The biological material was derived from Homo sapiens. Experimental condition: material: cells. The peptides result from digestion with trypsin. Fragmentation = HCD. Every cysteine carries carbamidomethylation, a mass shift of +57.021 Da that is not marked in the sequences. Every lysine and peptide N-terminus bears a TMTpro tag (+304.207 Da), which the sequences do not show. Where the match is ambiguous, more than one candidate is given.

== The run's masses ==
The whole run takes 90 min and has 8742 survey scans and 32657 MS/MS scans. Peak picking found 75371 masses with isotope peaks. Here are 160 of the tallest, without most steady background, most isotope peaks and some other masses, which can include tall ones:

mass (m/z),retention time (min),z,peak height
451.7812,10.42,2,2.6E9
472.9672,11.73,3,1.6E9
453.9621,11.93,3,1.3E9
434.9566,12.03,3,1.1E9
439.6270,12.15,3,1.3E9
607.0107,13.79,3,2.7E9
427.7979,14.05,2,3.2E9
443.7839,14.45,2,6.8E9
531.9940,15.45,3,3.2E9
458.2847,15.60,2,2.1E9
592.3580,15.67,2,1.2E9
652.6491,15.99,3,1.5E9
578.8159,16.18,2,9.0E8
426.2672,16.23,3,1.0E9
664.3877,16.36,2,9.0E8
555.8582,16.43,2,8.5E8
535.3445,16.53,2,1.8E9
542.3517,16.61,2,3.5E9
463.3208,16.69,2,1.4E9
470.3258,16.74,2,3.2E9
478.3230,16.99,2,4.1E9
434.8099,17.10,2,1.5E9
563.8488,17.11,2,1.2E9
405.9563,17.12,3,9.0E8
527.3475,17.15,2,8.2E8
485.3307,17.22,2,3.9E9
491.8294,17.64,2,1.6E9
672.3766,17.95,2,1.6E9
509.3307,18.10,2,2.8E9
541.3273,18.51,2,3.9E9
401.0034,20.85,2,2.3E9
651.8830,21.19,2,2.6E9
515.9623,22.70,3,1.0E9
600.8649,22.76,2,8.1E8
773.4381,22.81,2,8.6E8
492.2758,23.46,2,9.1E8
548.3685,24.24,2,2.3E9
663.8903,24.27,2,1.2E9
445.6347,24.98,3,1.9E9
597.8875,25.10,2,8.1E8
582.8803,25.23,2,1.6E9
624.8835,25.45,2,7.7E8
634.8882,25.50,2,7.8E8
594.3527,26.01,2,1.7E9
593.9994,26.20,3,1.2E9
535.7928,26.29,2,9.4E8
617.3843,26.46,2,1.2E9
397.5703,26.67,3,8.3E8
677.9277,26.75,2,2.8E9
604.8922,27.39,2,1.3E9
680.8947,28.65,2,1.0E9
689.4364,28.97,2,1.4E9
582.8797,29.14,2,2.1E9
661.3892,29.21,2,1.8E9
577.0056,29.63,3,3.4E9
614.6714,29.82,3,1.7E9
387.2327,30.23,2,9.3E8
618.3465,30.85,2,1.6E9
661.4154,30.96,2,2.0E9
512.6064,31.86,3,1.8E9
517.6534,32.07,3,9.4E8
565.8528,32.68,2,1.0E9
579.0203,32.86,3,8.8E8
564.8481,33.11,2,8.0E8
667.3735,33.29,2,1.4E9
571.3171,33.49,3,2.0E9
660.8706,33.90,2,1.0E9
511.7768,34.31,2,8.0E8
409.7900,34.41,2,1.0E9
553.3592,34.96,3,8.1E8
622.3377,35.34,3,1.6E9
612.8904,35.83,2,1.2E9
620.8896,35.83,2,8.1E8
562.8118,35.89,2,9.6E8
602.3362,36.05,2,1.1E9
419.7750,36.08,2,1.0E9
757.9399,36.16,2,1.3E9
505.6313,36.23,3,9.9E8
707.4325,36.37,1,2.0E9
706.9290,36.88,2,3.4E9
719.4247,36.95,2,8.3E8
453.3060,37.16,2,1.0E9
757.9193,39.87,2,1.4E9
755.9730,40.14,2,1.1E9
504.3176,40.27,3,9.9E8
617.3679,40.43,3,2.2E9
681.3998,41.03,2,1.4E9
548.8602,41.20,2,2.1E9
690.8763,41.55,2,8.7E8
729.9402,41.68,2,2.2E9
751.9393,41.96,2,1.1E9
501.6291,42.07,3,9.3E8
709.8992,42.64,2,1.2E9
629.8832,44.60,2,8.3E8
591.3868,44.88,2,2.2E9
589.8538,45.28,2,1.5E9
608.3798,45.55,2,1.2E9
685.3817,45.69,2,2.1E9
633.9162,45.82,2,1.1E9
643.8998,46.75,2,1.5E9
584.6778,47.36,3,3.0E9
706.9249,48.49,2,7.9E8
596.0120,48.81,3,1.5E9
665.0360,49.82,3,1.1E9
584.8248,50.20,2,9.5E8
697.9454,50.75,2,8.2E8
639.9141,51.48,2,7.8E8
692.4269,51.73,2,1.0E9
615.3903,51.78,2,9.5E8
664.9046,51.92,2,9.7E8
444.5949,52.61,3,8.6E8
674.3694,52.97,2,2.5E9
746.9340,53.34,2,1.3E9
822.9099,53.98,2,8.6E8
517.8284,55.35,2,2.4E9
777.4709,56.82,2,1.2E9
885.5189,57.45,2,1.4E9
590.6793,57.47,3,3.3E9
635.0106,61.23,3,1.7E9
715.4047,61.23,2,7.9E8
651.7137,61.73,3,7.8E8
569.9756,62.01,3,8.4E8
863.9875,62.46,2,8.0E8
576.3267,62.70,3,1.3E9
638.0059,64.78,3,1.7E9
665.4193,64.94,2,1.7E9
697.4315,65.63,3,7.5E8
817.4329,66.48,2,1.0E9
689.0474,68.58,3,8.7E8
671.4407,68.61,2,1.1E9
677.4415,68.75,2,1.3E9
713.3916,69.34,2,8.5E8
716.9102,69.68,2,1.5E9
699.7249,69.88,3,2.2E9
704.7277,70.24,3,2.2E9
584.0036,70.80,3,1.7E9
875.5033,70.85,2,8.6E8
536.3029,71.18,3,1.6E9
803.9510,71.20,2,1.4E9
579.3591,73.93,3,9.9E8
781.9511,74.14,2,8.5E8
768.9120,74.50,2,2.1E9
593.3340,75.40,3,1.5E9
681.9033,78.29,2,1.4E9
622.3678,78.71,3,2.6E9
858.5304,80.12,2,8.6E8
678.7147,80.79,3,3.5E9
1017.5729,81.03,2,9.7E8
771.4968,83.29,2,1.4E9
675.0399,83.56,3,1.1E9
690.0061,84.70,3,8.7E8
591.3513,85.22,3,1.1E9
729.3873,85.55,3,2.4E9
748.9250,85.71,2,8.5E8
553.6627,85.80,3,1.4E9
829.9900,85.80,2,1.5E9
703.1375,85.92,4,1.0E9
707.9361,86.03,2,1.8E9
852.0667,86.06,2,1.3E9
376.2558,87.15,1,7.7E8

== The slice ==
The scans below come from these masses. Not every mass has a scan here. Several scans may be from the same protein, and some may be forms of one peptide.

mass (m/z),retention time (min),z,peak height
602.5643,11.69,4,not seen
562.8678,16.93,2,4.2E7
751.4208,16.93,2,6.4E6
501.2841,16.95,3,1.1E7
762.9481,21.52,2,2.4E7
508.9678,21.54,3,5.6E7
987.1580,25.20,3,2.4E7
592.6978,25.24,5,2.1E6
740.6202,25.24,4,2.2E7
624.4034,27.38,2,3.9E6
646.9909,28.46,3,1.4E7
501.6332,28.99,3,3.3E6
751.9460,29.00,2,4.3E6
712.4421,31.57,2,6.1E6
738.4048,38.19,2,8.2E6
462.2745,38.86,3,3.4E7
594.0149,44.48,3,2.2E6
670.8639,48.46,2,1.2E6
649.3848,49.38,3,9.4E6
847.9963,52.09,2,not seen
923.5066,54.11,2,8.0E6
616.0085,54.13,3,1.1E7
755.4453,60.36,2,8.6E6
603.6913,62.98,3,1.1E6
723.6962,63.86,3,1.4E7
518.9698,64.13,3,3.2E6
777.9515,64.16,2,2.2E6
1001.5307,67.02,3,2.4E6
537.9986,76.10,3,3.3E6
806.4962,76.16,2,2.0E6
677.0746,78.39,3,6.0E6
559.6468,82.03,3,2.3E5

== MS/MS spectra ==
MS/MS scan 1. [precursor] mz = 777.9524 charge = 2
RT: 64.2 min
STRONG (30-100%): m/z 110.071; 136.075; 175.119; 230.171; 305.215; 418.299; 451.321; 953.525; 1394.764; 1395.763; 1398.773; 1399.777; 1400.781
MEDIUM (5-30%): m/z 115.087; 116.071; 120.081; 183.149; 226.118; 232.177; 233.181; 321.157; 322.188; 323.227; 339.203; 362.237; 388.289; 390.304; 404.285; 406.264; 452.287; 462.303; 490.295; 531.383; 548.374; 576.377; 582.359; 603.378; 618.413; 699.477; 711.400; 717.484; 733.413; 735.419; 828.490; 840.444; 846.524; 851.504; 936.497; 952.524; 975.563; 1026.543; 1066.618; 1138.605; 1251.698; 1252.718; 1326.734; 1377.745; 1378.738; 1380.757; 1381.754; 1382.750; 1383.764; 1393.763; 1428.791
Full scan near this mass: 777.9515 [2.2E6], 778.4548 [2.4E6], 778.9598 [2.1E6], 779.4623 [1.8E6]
Likeliest peptide: GQIPQILYYR - strong, 90%
Annotation: {"Imm-Y": 136.075, "y1": 175.119, "whole tag": 305.215, "y2-NH3": 321.157, "b1": 362.237, "a2": 462.303, "b2": 490.295, "b3": 603.378, "b5": 828.490, "y7": 952.524}

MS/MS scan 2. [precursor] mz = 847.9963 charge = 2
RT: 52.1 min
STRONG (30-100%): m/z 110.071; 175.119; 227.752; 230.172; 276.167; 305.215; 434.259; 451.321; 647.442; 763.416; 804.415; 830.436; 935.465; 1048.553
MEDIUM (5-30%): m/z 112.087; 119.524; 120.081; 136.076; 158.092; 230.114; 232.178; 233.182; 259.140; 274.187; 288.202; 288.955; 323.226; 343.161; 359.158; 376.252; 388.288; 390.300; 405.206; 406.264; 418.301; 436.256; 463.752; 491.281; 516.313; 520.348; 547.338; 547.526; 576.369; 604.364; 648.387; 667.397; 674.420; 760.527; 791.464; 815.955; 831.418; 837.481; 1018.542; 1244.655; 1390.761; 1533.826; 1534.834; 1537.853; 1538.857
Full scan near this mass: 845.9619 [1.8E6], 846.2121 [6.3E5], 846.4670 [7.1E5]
Likeliest peptide: EGISEDLPVK - very strong, 99%
Annotation: {"whole tag": 305.215, "a1": 406.264, "b1": 434.259, "y1": 451.321, "b2": 491.281, "a3": 576.369, "b3": 604.364, "y3": 647.442, "y4": 760.527, "b6": 935.465, "b7": 1048.553}

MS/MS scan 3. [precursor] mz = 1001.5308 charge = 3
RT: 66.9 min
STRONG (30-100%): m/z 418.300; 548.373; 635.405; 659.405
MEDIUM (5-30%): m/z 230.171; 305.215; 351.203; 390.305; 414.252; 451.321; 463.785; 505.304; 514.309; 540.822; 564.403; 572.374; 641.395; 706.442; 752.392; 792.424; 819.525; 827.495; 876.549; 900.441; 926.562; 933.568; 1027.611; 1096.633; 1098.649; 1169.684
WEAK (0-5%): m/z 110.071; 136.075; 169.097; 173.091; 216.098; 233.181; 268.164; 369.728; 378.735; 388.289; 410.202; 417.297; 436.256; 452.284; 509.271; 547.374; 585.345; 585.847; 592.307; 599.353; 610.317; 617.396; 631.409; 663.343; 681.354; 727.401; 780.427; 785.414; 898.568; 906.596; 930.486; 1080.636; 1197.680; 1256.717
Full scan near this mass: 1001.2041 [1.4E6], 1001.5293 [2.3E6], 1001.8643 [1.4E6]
Likeliest peptide: IPGSPAVTAASSNTDMTYGGLASPK at M+1 - strong, 85%; or IPGSPAVTAASSN[Deamidated]TDMTYGGLASPK - very weak, 10%
The 1 Da shift has two readings: isotope or deamidation.
Annotation, taking the likeliest candidate: {"Imm-Y": 136.075, "PA internal": 169.097, "TA internal": 173.091, "NT internal": 216.098, "PAV internal": 268.164, "whole tag": 305.215, "a1": 390.305, "PGSPA internal": 410.202, "b1": 418.300, "y1": 451.321, "PGSPAV internal": 509.271, "y2": 548.373, "b3": 572.374, "y3-H2O": 617.396, "a4": 631.409, "y3": 635.405, "b4-H2O": 641.395, "b4": 659.405, "y4": 706.442, "y5": 819.525, "b6": 827.495, "y6": 876.549, "a7": 898.568, "b7": 926.562, "y7": 933.568, "b8": 1027.611, "b9-H2O": 1080.636, "y8": 1096.633, "b9": 1098.649, "b10": 1169.684, "y9": 1197.680, "b11": 1256.717}

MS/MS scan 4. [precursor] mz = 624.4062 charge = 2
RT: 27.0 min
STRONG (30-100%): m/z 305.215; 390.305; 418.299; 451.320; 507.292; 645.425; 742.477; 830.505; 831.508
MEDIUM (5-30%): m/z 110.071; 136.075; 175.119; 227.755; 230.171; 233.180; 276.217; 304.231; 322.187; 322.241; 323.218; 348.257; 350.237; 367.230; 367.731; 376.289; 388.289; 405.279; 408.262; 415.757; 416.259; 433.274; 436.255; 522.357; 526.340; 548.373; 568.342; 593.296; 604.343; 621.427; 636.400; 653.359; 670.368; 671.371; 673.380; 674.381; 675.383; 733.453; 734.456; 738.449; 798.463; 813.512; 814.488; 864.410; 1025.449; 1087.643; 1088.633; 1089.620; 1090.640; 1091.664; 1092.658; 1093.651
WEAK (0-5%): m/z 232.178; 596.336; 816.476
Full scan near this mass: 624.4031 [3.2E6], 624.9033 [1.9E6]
Likeliest peptide: unknown

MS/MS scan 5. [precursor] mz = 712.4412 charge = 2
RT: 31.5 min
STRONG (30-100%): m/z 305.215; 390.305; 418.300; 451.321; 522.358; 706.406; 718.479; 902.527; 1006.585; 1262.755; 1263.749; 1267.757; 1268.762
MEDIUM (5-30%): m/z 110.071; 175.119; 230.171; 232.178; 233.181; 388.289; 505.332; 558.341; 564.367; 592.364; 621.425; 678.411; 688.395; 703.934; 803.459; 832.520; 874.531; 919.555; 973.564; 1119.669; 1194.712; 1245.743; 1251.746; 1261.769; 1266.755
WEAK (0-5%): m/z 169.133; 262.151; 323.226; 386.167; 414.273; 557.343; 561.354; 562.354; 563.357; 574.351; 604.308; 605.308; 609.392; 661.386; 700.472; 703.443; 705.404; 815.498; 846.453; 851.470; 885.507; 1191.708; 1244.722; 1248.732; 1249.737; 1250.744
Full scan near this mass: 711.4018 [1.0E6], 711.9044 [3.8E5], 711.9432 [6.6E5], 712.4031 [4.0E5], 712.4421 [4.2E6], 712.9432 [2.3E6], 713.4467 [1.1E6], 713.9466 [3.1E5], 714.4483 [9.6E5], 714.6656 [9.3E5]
Likeliest peptide: ISSNPVAK - very strong, 99%
Annotation: {"whole tag": 305.215, "SSNP internal": 386.167, "a1": 390.305, "b1": 418.300, "y1": 451.321, "b2": 505.332, "y2": 522.358, "a3": 564.367, "b3-H2O": 574.351, "b3": 592.364, "y3": 621.425, "a4": 678.411, "b4-H2O": 688.395, "y4-H2O": 700.472, "precursor-H2O++": 703.443, "precursor-NH3++": 703.934, "b4": 706.406, "y4": 718.479, "b5": 803.459, "y5-NH3": 815.498, "y5": 832.520, "a6": 874.531, "b6-NH3": 885.507, "b6": 902.527, "y6": 919.555, "b7": 973.564, "y7": 1006.585}

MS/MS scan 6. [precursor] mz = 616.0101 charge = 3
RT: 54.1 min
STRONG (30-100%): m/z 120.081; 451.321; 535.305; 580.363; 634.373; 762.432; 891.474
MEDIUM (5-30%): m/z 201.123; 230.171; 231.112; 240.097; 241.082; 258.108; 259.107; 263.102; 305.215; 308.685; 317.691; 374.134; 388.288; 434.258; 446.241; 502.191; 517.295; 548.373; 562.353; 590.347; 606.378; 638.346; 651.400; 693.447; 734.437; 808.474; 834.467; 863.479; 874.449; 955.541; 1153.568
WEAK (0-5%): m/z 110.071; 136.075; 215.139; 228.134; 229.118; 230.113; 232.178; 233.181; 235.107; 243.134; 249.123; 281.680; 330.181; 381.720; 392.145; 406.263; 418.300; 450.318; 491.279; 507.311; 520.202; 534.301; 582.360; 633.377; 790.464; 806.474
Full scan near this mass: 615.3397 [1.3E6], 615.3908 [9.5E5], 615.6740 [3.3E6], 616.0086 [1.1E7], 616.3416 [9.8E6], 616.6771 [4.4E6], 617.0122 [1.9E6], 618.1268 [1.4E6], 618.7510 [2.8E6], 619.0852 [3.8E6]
Likeliest peptide: ETVQEFDLEK - very strong, 99%
Annotation: {"Imm-F": 120.081, "TV internal": 201.123, "LE-CO internal": 215.139, "VQ internal": 228.134, "DL internal": 229.118, "QE-CO internal": 230.113, "FD-CO internal": 235.107, "QE-H2O internal": 240.097, "LE internal": 243.134, "QE internal": 258.108, "FD internal": 263.102, "y2-H2O++": 281.680, "whole tag": 305.215, "EFD-H2O internal": 374.134, "EFD internal": 392.145, "a1": 406.263, "b1": 434.258, "y1": 451.321, "a2": 507.311, "b2-H2O": 517.295, "QEFD internal": 520.202, "b2": 535.305, "y2-H2O": 562.353, "y2": 580.363, "a3": 606.378, "b3": 634.373, "y3": 693.447, "a4": 734.437, "b4": 762.432, "y4-H2O": 790.464, "y4": 808.474, "a5": 863.479, "b5-NH3": 874.449, "b5": 891.474, "y5": 955.541, "b7": 1153.568}

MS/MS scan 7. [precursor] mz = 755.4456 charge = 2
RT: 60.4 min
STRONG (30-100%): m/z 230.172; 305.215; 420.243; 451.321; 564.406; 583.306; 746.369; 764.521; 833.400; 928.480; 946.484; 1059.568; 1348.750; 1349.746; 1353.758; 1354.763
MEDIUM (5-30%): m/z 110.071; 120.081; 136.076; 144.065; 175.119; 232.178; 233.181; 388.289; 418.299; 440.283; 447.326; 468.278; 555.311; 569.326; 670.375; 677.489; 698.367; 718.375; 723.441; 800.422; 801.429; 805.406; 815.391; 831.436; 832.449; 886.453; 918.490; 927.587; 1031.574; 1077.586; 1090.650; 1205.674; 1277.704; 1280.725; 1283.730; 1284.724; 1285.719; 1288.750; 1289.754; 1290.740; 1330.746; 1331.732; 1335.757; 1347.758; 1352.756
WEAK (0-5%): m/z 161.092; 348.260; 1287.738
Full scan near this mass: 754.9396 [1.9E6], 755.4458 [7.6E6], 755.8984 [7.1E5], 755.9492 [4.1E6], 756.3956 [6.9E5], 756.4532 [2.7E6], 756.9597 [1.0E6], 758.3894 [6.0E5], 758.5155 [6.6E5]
Likeliest peptide: DYYSLIK - very strong, 99%
Annotation: {"Imm-Y": 136.076, "whole tag": 305.215, "b1": 420.243, "y1": 451.321, "a2": 555.311, "y2": 564.406, "b2": 583.306, "y3": 677.489, "a3": 718.375, "b3": 746.369, "y4": 764.521, "a4": 805.406, "b4-H2O": 815.391, "b4": 833.400, "a5": 918.490, "y5": 927.587, "b5-H2O": 928.480, "b5": 946.484, "a6": 1031.574, "b6": 1059.568, "y6": 1090.650}

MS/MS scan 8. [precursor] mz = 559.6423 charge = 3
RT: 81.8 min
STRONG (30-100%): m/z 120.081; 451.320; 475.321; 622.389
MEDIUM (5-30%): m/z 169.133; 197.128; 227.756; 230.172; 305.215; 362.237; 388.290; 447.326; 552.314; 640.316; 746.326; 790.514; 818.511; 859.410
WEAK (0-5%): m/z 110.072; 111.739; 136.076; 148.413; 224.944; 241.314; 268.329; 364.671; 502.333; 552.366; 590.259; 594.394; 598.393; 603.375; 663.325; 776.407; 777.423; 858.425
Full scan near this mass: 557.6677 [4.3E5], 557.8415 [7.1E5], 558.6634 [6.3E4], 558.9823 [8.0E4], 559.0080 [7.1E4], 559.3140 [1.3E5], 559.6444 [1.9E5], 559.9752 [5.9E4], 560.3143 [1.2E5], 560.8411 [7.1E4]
Likeliest peptide: none found

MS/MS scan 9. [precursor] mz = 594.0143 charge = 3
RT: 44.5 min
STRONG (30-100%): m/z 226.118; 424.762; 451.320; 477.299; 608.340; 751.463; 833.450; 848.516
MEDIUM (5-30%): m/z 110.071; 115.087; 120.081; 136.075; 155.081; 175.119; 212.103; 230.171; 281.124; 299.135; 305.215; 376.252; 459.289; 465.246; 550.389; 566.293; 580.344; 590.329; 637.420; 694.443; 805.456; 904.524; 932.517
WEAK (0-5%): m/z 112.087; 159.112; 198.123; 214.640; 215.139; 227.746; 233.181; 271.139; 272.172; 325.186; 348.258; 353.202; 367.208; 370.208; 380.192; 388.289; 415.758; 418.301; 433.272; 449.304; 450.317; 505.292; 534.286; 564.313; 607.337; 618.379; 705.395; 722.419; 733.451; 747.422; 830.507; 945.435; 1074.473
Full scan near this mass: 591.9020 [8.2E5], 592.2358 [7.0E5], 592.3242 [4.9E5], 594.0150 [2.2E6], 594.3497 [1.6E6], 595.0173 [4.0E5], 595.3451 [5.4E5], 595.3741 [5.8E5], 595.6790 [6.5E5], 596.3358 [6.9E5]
Likeliest peptide: ATMPQVPGGSVK - very strong, 99%
Annotation: {"PG internal": 155.081, "PQ-CO internal": 198.123, "PGG internal": 212.103, "PQ internal": 226.118, "PGGS internal": 299.135, "whole tag": 305.215, "PQV internal": 325.186, "a1": 348.258, "b1": 376.252, "y6-H2O++": 415.758, "y6++": 424.762, "a2": 449.304, "y1": 451.320, "b2-H2O": 459.289, "b2": 477.299, "y2": 550.389, "a3": 580.344, "b3-H2O": 590.329, "b3": 608.340, "y3": 637.420, "y4": 694.443, "b4": 705.395, "y5-H2O": 733.451, "y5": 751.463, "a5": 805.456, "y6-H2O": 830.507, "b5": 833.450, "y6": 848.516, "a6": 904.524, "b6": 932.517}

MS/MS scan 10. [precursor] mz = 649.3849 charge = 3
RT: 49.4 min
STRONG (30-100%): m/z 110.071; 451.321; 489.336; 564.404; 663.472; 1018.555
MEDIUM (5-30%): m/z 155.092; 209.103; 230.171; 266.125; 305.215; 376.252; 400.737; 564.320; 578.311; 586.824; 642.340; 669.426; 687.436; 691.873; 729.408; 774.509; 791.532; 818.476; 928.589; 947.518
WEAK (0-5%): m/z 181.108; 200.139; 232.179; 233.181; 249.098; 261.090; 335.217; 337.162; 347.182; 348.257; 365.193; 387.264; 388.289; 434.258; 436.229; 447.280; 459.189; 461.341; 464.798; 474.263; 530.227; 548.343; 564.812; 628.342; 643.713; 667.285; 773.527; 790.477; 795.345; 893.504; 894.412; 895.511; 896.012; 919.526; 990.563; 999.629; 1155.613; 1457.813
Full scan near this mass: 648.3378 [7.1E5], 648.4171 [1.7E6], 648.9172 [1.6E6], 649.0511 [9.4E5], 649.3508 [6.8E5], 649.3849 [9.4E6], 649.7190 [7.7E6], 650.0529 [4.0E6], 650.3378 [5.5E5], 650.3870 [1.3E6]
Likeliest peptide: ALPTMEAHQVIK - very strong, 99%
Annotation: {"Imm-H": 110.071, "AH-CO internal": 181.108, "AH internal": 209.103, "ME internal": 261.090, "HQ internal": 266.125, "whole tag": 305.215, "AHQ internal": 337.162, "a1": 348.257, "HQV internal": 365.193, "b1": 376.252, "AHQV internal": 436.229, "y1": 451.321, "PTME internal": 459.189, "a2": 461.341, "y5++": 464.798, "b2": 489.336, "PTMEA internal": 530.227, "y2": 564.404, "b8++": 578.311, "b9++": 642.340, "precursor-NH3+++": 643.713, "y3": 663.472, "PTMEAH internal": 667.285, "b4-H2O": 669.426, "b4": 687.436, "b10++": 691.873, "y10++": 729.408, "y4-NH3": 774.509, "a5": 790.477, "y4": 791.532, "b5": 818.476, "a6": 919.526, "y5": 928.589, "b6": 947.518, "a7": 990.563, "y6": 999.629, "b7": 1018.555, "b8": 1155.613, "y10": 1457.813}

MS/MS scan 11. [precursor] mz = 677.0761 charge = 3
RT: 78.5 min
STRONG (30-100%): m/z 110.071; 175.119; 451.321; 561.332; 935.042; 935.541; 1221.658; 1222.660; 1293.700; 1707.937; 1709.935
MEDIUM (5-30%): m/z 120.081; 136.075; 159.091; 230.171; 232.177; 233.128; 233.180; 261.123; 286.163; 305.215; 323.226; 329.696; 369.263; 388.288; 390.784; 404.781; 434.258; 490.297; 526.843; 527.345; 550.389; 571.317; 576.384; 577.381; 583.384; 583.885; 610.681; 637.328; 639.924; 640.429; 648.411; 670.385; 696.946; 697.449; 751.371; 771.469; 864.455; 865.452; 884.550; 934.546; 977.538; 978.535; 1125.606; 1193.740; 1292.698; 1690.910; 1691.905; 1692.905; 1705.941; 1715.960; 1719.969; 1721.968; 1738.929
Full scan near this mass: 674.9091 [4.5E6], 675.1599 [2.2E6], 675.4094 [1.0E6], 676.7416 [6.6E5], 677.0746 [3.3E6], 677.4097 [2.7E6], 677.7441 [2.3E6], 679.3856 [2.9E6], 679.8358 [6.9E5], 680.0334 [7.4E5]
Likeliest peptide: KAPFLLNFSVER - very strong, 99%
Annotation: {"Imm-F": 120.081, "y1": 175.119, "whole tag": 305.215, "b1++": 369.263, "b2++": 404.781, "b4++": 526.843, "b4++ 13C": 527.345, "b5++": 583.384, "b5++ 13C": 583.885, "y5": 637.328, "b6++": 639.924, "b6++ 13C": 640.429, "b7++": 696.946, "y6": 751.371, "y7": 864.455, "y7 13C": 865.452, "y8": 977.538, "y10": 1221.658, "y11": 1292.698}

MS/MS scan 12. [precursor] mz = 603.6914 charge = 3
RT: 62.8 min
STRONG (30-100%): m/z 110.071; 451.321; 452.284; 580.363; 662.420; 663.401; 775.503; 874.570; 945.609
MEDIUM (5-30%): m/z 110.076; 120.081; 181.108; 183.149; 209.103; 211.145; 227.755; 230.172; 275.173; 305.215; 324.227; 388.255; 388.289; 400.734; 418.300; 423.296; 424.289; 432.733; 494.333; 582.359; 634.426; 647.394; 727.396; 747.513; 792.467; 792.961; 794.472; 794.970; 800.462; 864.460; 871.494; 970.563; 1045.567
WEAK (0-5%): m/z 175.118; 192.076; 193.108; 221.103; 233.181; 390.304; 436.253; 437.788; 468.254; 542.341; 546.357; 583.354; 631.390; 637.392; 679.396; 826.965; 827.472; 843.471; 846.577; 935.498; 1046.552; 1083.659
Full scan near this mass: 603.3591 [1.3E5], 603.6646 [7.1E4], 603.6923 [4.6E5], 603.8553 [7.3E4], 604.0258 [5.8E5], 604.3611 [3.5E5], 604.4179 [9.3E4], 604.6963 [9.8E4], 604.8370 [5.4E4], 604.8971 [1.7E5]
Likeliest peptide: FPLLVAHM[Oxidation]EK - very strong, 99%
Annotation: {"Imm-H": 110.071, "Imm-F": 120.081, "AH-CO internal": 181.108, "PL-CO internal": 183.149, "AH internal": 209.103, "PL internal": 211.145, "whole tag": 305.215, "PLL internal": 324.227, "y4-CH4SO++": 400.734, "PLLV internal": 423.296, "a1": 424.289, "y4++": 432.733, "y5-CH4SO++": 436.253, "y1": 451.321, "b1": 452.284, "y5++": 468.254, "PLLVA internal": 494.333, "y2": 580.363, "precursor-CH4SO+++": 582.359, "PLLVAH internal": 631.390, "a3": 634.426, "y9-CH4SO++": 647.394, "b3": 662.420, "y3-CH4SO": 663.401, "y9++": 679.396, "y3": 727.396, "a4": 747.513, "b4": 775.503, "y4-CH4SO": 800.462, "a5": 846.577, "y4": 864.460, "y5-CH4SO": 871.494, "b5": 874.570, "y5": 935.498, "b6": 945.609, "y6-CH4SO": 970.563}

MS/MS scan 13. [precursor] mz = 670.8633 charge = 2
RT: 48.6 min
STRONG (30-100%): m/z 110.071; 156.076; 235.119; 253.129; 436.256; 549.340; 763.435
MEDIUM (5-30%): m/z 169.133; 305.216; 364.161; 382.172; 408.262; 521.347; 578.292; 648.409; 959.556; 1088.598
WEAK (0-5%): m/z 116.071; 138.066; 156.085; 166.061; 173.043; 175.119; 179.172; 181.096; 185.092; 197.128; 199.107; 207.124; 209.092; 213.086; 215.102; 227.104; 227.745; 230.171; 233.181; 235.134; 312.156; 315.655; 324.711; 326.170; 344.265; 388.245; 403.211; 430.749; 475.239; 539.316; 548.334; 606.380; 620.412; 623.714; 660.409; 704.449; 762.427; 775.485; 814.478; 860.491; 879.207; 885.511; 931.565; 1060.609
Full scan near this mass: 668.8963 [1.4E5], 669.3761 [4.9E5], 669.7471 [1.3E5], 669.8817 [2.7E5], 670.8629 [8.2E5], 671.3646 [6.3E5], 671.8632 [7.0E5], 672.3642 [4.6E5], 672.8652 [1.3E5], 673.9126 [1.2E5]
Likeliest peptide: MIVDPVEPH - very strong, 99%
Annotation: {"Imm-H": 110.071, "y1-H2O": 138.066, "y1": 156.076, "PV-CO internal": 169.133, "DP-CO internal": 185.092, "PV internal": 197.128, "EP-CO internal": 199.107, "EP-H2O internal": 209.092, "DP internal": 213.086, "VD internal": 215.102, "EP internal": 227.104, "y2-H2O": 235.119, "y2": 253.129, "whole tag": 305.216, "VDP internal": 312.156, "PVE internal": 326.170, "y3-H2O": 364.161, "y3": 382.172, "a1": 408.262, "b1": 436.256, "a2": 521.347, "b2": 549.340, "y5": 578.292, "a3": 620.412, "b3": 648.409, "b4": 763.435, "b5": 860.491, "a6": 931.565, "b6": 959.556, "a7": 1060.609, "b7": 1088.598}

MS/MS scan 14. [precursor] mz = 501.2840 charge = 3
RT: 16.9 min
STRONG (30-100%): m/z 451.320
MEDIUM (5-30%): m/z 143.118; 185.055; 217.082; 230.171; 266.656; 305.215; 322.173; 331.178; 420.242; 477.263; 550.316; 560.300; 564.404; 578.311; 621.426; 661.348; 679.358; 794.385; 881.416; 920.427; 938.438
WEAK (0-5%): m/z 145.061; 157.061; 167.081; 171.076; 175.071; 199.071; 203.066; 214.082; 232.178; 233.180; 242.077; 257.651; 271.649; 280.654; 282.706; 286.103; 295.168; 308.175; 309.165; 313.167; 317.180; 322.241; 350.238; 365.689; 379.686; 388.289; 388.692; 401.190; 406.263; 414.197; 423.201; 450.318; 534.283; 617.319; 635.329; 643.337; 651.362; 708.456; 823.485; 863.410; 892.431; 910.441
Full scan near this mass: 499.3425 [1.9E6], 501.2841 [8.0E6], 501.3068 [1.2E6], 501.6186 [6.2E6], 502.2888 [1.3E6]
Likeliest peptide: DGTTDSGIK - very strong, 99%
Annotation: {"SG internal": 145.061, "DS-CO internal": 175.071, "DS-H2O internal": 185.055, "TD-H2O internal": 199.071, "DS internal": 203.066, "TD internal": 217.082, "y2++": 282.706, "whole tag": 305.215, "b1": 420.242, "y1": 451.320, "b2": 477.263, "a3": 550.316, "b3-H2O": 560.300, "y2": 564.404, "b3": 578.311, "y3": 621.426, "a4": 651.362, "b4-H2O": 661.348, "b4": 679.358, "y4": 708.456, "b5": 794.385, "y5": 823.485, "b6-H2O": 863.410, "b6": 881.416, "a7": 910.441, "b7-H2O": 920.427, "b7": 938.438}

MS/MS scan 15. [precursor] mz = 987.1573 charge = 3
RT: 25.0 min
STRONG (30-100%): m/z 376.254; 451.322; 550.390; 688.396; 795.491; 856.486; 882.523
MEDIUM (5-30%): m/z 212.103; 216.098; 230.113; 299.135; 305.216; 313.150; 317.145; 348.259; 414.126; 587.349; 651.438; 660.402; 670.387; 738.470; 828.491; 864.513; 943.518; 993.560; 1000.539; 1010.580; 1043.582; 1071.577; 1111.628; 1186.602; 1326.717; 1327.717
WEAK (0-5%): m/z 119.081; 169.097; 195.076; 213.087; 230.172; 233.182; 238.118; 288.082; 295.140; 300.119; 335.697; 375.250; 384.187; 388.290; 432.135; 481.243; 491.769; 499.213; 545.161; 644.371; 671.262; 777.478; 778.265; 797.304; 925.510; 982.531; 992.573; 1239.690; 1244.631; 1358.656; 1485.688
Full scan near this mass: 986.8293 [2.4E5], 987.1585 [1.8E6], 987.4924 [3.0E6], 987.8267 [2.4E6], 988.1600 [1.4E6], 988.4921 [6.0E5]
Likeliest peptide: APNTPASGAN[Deamidated]GDGSMSQTQSGSTVK - very strong, 99%
Annotation: {"PA internal": 169.097, "PN internal": 212.103, "NT internal": 216.098, "QT internal": 230.113, "N[Deamidated]GD internal": 288.082, "PNT-H2O internal": 295.140, "SQT-H2O internal": 299.135, "whole tag": 305.216, "PNT internal": 313.150, "SQT internal": 317.145, "a1": 348.259, "b1": 376.254, "NTPA internal": 384.187, "y1": 451.322, "PNTPA internal": 481.243, "PASGAN[Deamidated] internal": 499.213, "y2": 550.390, "b3": 587.349, "y3": 651.438, "a4": 660.402, "b4-H2O": 670.387, "b4": 688.396, "y4": 738.470, "y5-H2O": 777.478, "y5": 795.491, "a6": 828.491, "b6": 856.486, "y6-H2O": 864.513, "y6": 882.523, "b7-H2O": 925.510, "b7": 943.518, "b8-H2O": 982.531, "y7-H2O": 992.573, "y7-NH3": 993.560, "b8": 1000.539, "y7": 1010.580, "a9": 1043.582, "b9": 1071.577, "y8": 1111.628, "b10": 1186.602, "y9": 1239.690, "y10": 1326.717, "y10 13C": 1327.717, "b12": 1358.656, "b14-NH3": 1485.688}

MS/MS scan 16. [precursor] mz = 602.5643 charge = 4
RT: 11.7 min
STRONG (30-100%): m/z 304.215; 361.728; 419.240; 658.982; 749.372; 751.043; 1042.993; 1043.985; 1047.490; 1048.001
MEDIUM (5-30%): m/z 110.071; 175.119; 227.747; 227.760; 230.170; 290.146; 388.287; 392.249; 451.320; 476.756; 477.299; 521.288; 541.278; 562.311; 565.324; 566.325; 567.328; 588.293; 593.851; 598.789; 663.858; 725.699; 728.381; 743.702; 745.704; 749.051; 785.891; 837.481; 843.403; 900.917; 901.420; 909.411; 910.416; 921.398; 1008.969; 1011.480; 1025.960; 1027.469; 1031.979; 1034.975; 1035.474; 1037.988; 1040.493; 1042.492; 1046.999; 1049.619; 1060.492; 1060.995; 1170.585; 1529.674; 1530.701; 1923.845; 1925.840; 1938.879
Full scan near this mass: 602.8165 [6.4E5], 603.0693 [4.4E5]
Likeliest peptide: SEKEEDEDDDRK - very strong, 99%
Annotation: {"y2++": 304.215, "y3++": 361.728, "b1": 392.249, "y4++": 419.240, "y1": 451.320, "y5++": 476.756, "b3++": 477.299, "b2": 521.288, "y6++": 541.278, "y7++": 598.789, "b6++": 663.858, "b7++": 728.381, "b8++": 785.891, "y4": 837.481, "b9++": 843.403, "b10++": 900.917, "b10++ 13C": 901.420}

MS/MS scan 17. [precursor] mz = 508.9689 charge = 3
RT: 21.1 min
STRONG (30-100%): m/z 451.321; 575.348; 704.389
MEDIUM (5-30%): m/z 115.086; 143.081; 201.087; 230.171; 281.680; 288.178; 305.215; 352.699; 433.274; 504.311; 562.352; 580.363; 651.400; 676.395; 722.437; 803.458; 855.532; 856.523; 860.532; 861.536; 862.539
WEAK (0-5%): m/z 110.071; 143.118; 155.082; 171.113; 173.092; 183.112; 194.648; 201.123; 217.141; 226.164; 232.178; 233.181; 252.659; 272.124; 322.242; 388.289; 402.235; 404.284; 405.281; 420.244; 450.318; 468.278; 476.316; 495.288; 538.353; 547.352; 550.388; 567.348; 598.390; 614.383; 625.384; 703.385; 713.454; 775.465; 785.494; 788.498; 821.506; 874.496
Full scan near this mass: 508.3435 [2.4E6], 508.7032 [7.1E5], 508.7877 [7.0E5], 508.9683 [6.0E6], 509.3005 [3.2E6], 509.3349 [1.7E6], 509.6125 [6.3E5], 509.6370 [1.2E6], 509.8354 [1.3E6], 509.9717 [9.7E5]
Likeliest peptide: QAAEVAAEK - very strong, 99%
Annotation: {"AA-CO internal": 115.086, "AA internal": 143.081, "VA-CO internal": 143.118, "VA internal": 171.113, "AE-CO internal": 173.092, "AE internal": 201.087, "y1++": 226.164, "AAE internal": 272.124, "y2-H2O++": 281.680, "whole tag": 305.215, "a1": 405.281, "b1": 433.274, "y1": 451.321, "a2": 476.316, "b2": 504.311, "a3": 547.352, "y2-H2O": 562.352, "b3": 575.348, "y2": 580.363, "y3": 651.400, "a4": 676.395, "b4": 704.389, "y4": 722.437, "a5": 775.465, "b5": 803.458, "y5": 821.506, "b6": 874.496}

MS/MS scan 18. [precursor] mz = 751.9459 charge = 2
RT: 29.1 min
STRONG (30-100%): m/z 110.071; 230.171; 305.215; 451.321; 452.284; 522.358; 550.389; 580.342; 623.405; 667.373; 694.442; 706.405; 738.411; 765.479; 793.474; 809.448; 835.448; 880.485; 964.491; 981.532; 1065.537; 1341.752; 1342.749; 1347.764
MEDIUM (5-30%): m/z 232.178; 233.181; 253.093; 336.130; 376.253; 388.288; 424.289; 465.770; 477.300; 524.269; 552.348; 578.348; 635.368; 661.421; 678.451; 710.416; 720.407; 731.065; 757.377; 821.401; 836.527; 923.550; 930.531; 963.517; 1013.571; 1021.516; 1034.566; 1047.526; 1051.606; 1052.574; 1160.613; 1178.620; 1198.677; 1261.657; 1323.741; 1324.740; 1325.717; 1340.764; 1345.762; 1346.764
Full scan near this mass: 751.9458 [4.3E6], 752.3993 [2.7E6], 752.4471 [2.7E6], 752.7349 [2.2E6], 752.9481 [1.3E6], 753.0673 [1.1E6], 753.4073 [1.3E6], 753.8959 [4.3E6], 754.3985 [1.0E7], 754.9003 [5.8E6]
Likeliest peptide: FQSAAATAK - very strong, 99%
Annotation: {"whole tag": 305.215, "a1": 424.289, "y1": 451.321, "b1": 452.284, "y2": 522.358, "a2": 552.348, "b2": 580.342, "y3": 623.405, "b3": 667.373, "y4": 694.442, "a4": 710.416, "b4-H2O": 720.407, "b4": 738.411, "y5": 765.479, "b5": 809.448, "b6": 880.485, "y7": 923.550, "b7-H2O": 963.517, "b7": 981.532, "b8-H2O": 1034.566, "y8": 1051.606, "b8": 1052.574}

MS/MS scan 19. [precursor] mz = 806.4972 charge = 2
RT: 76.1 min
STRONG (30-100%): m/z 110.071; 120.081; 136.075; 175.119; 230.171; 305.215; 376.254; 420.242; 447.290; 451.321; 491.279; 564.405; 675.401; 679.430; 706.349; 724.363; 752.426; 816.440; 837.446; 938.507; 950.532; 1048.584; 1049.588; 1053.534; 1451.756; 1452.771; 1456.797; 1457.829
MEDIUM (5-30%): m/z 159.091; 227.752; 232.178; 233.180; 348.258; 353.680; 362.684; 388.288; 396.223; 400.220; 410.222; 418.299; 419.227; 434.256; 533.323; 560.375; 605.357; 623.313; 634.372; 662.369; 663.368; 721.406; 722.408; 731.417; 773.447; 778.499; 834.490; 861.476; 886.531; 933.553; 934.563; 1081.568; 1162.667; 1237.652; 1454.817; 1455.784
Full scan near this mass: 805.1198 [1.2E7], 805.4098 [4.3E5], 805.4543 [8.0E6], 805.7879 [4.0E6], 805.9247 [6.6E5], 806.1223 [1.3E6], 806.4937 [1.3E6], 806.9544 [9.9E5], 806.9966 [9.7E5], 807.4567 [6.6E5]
Likeliest peptide: DLTSIVDIK - very strong, 99%
Annotation: {"whole tag": 305.215, "b1": 420.242, "y1": 451.321, "b2": 533.323, "y2": 564.405, "b3": 634.372, "y3": 679.430, "b4": 721.406, "y4": 778.499, "b5": 834.490, "b6": 933.553, "b7": 1048.584}

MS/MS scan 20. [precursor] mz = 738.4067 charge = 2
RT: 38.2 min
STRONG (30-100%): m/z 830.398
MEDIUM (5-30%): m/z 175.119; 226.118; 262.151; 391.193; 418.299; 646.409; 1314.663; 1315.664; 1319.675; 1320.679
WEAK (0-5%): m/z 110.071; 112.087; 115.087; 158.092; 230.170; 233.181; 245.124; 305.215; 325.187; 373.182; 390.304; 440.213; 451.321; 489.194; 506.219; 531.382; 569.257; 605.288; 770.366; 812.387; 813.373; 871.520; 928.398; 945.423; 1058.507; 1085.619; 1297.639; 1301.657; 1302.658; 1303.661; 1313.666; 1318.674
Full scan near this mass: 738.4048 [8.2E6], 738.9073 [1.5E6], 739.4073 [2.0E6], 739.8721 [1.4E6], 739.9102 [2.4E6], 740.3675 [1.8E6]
Likeliest peptide: LIDPQVDESR - very strong, 99%
Annotation: {"Imm-R-NH3": 112.087, "y1-NH3": 158.092, "y1": 175.119, "PQ internal": 226.118, "y2-NH3": 245.124, "y2": 262.151, "whole tag": 305.215, "PQV internal": 325.187, "y3-H2O": 373.182, "a1": 390.304, "y3": 391.193, "b1": 418.299, "DPQV internal": 440.213, "y4-NH3": 489.194, "y4": 506.219, "b2": 531.382, "PQVDE internal": 569.257, "y5": 605.288, "b3": 646.409, "y7-H2O": 812.387, "y7-NH3": 813.373, "y7": 830.398, "b5": 871.520, "y8-NH3": 928.398, "y8": 945.423, "y9": 1058.507, "b7": 1085.619}

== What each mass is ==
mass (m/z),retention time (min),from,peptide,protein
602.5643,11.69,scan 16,SEKEEDEDDDRK,CCAR1
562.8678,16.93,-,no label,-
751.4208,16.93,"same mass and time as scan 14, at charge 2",DGTTDSGIK,RBM22
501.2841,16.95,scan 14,DGTTDSGIK,RBM22
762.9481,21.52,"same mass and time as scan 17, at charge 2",QAAEVAAEK,RBM22
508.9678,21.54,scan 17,QAAEVAAEK,RBM22
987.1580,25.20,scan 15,APNTPASGAN[Deamidated]GDGSMSQTQSGSTVK,"Protease 1 (P15636) of Achromobacter lyticus, a contaminant"
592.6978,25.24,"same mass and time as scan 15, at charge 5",APNTPASGAN[Deamidated]GDGSMSQTQSGSTVK,"Protease 1 (P15636) of Achromobacter lyticus, a contaminant"
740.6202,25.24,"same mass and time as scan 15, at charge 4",APNTPASGAN[Deamidated]GDGSMSQTQSGSTVK,"Protease 1 (P15636) of Achromobacter lyticus, a contaminant"
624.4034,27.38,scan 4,no label,-
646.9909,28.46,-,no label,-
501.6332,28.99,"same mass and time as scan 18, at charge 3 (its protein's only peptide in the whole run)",FQSAAATAK,ARVCF (rests on one peptide)
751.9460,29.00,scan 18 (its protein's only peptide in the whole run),FQSAAATAK,ARVCF (rests on one peptide)
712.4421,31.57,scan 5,ISSNPVAK,RNF213
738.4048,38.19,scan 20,LIDPQVDESR,RNF213
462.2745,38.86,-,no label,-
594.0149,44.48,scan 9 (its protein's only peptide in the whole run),ATMPQVPGGSVK,NHSL1 (rests on one peptide)
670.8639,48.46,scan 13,MIVDPVEPH,TRIM28
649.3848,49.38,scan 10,ALPTMEAHQVIK,MYCBP2
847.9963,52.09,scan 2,EGISEDLPVK,MYCBP2
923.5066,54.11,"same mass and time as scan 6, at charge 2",ETVQEFDLEK,RNF213
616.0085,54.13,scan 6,ETVQEFDLEK,RNF213
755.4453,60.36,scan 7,DYYSLIK,RNF213
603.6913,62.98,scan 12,FPLLVAHM[Oxidation]EK,MYCBP2
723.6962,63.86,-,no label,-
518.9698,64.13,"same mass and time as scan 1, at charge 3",GQIPQILYYR,MYCBP2
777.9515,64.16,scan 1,GQIPQILYYR,MYCBP2
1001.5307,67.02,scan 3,IPGSPAVTAASSNTDMTYGGLASPK at M+1,MYCBP2
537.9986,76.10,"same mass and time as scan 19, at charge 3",DLTSIVDIK,MYCBP2
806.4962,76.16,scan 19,DLTSIVDIK,MYCBP2
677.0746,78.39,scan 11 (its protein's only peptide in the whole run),KAPFLLNFSVER,MTERF3 (rests on one peptide)
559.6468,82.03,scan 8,no label,-

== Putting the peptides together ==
- Scans 1, 2, 3, 10, 12 and 19: 6 peptides of E3 ubiquitin-protein ligase MYCBP2 (MYCBP2, O75592). These scans cover residues 1635-1644, 1875-1884, 2331-2355, 3334-3345, 3380-3389 and 3741-3749 of its 4678 residues.
- Scans 5, 6, 7 and 20: 4 peptides of E3 ubiquitin-protein ligase RNF213 (RNF213, Q63HN8). These scans cover residues 2025-2034, 2955-2961, 4709-4716 and 4946-4955 of its 5207 residues.
- Scans 14 and 17: 2 peptides of Pre-mRNA-splicing factor RBM22 (RBM22, Q9NW64). These scans cover residues 278-286 and 316-324 of its 420 residues.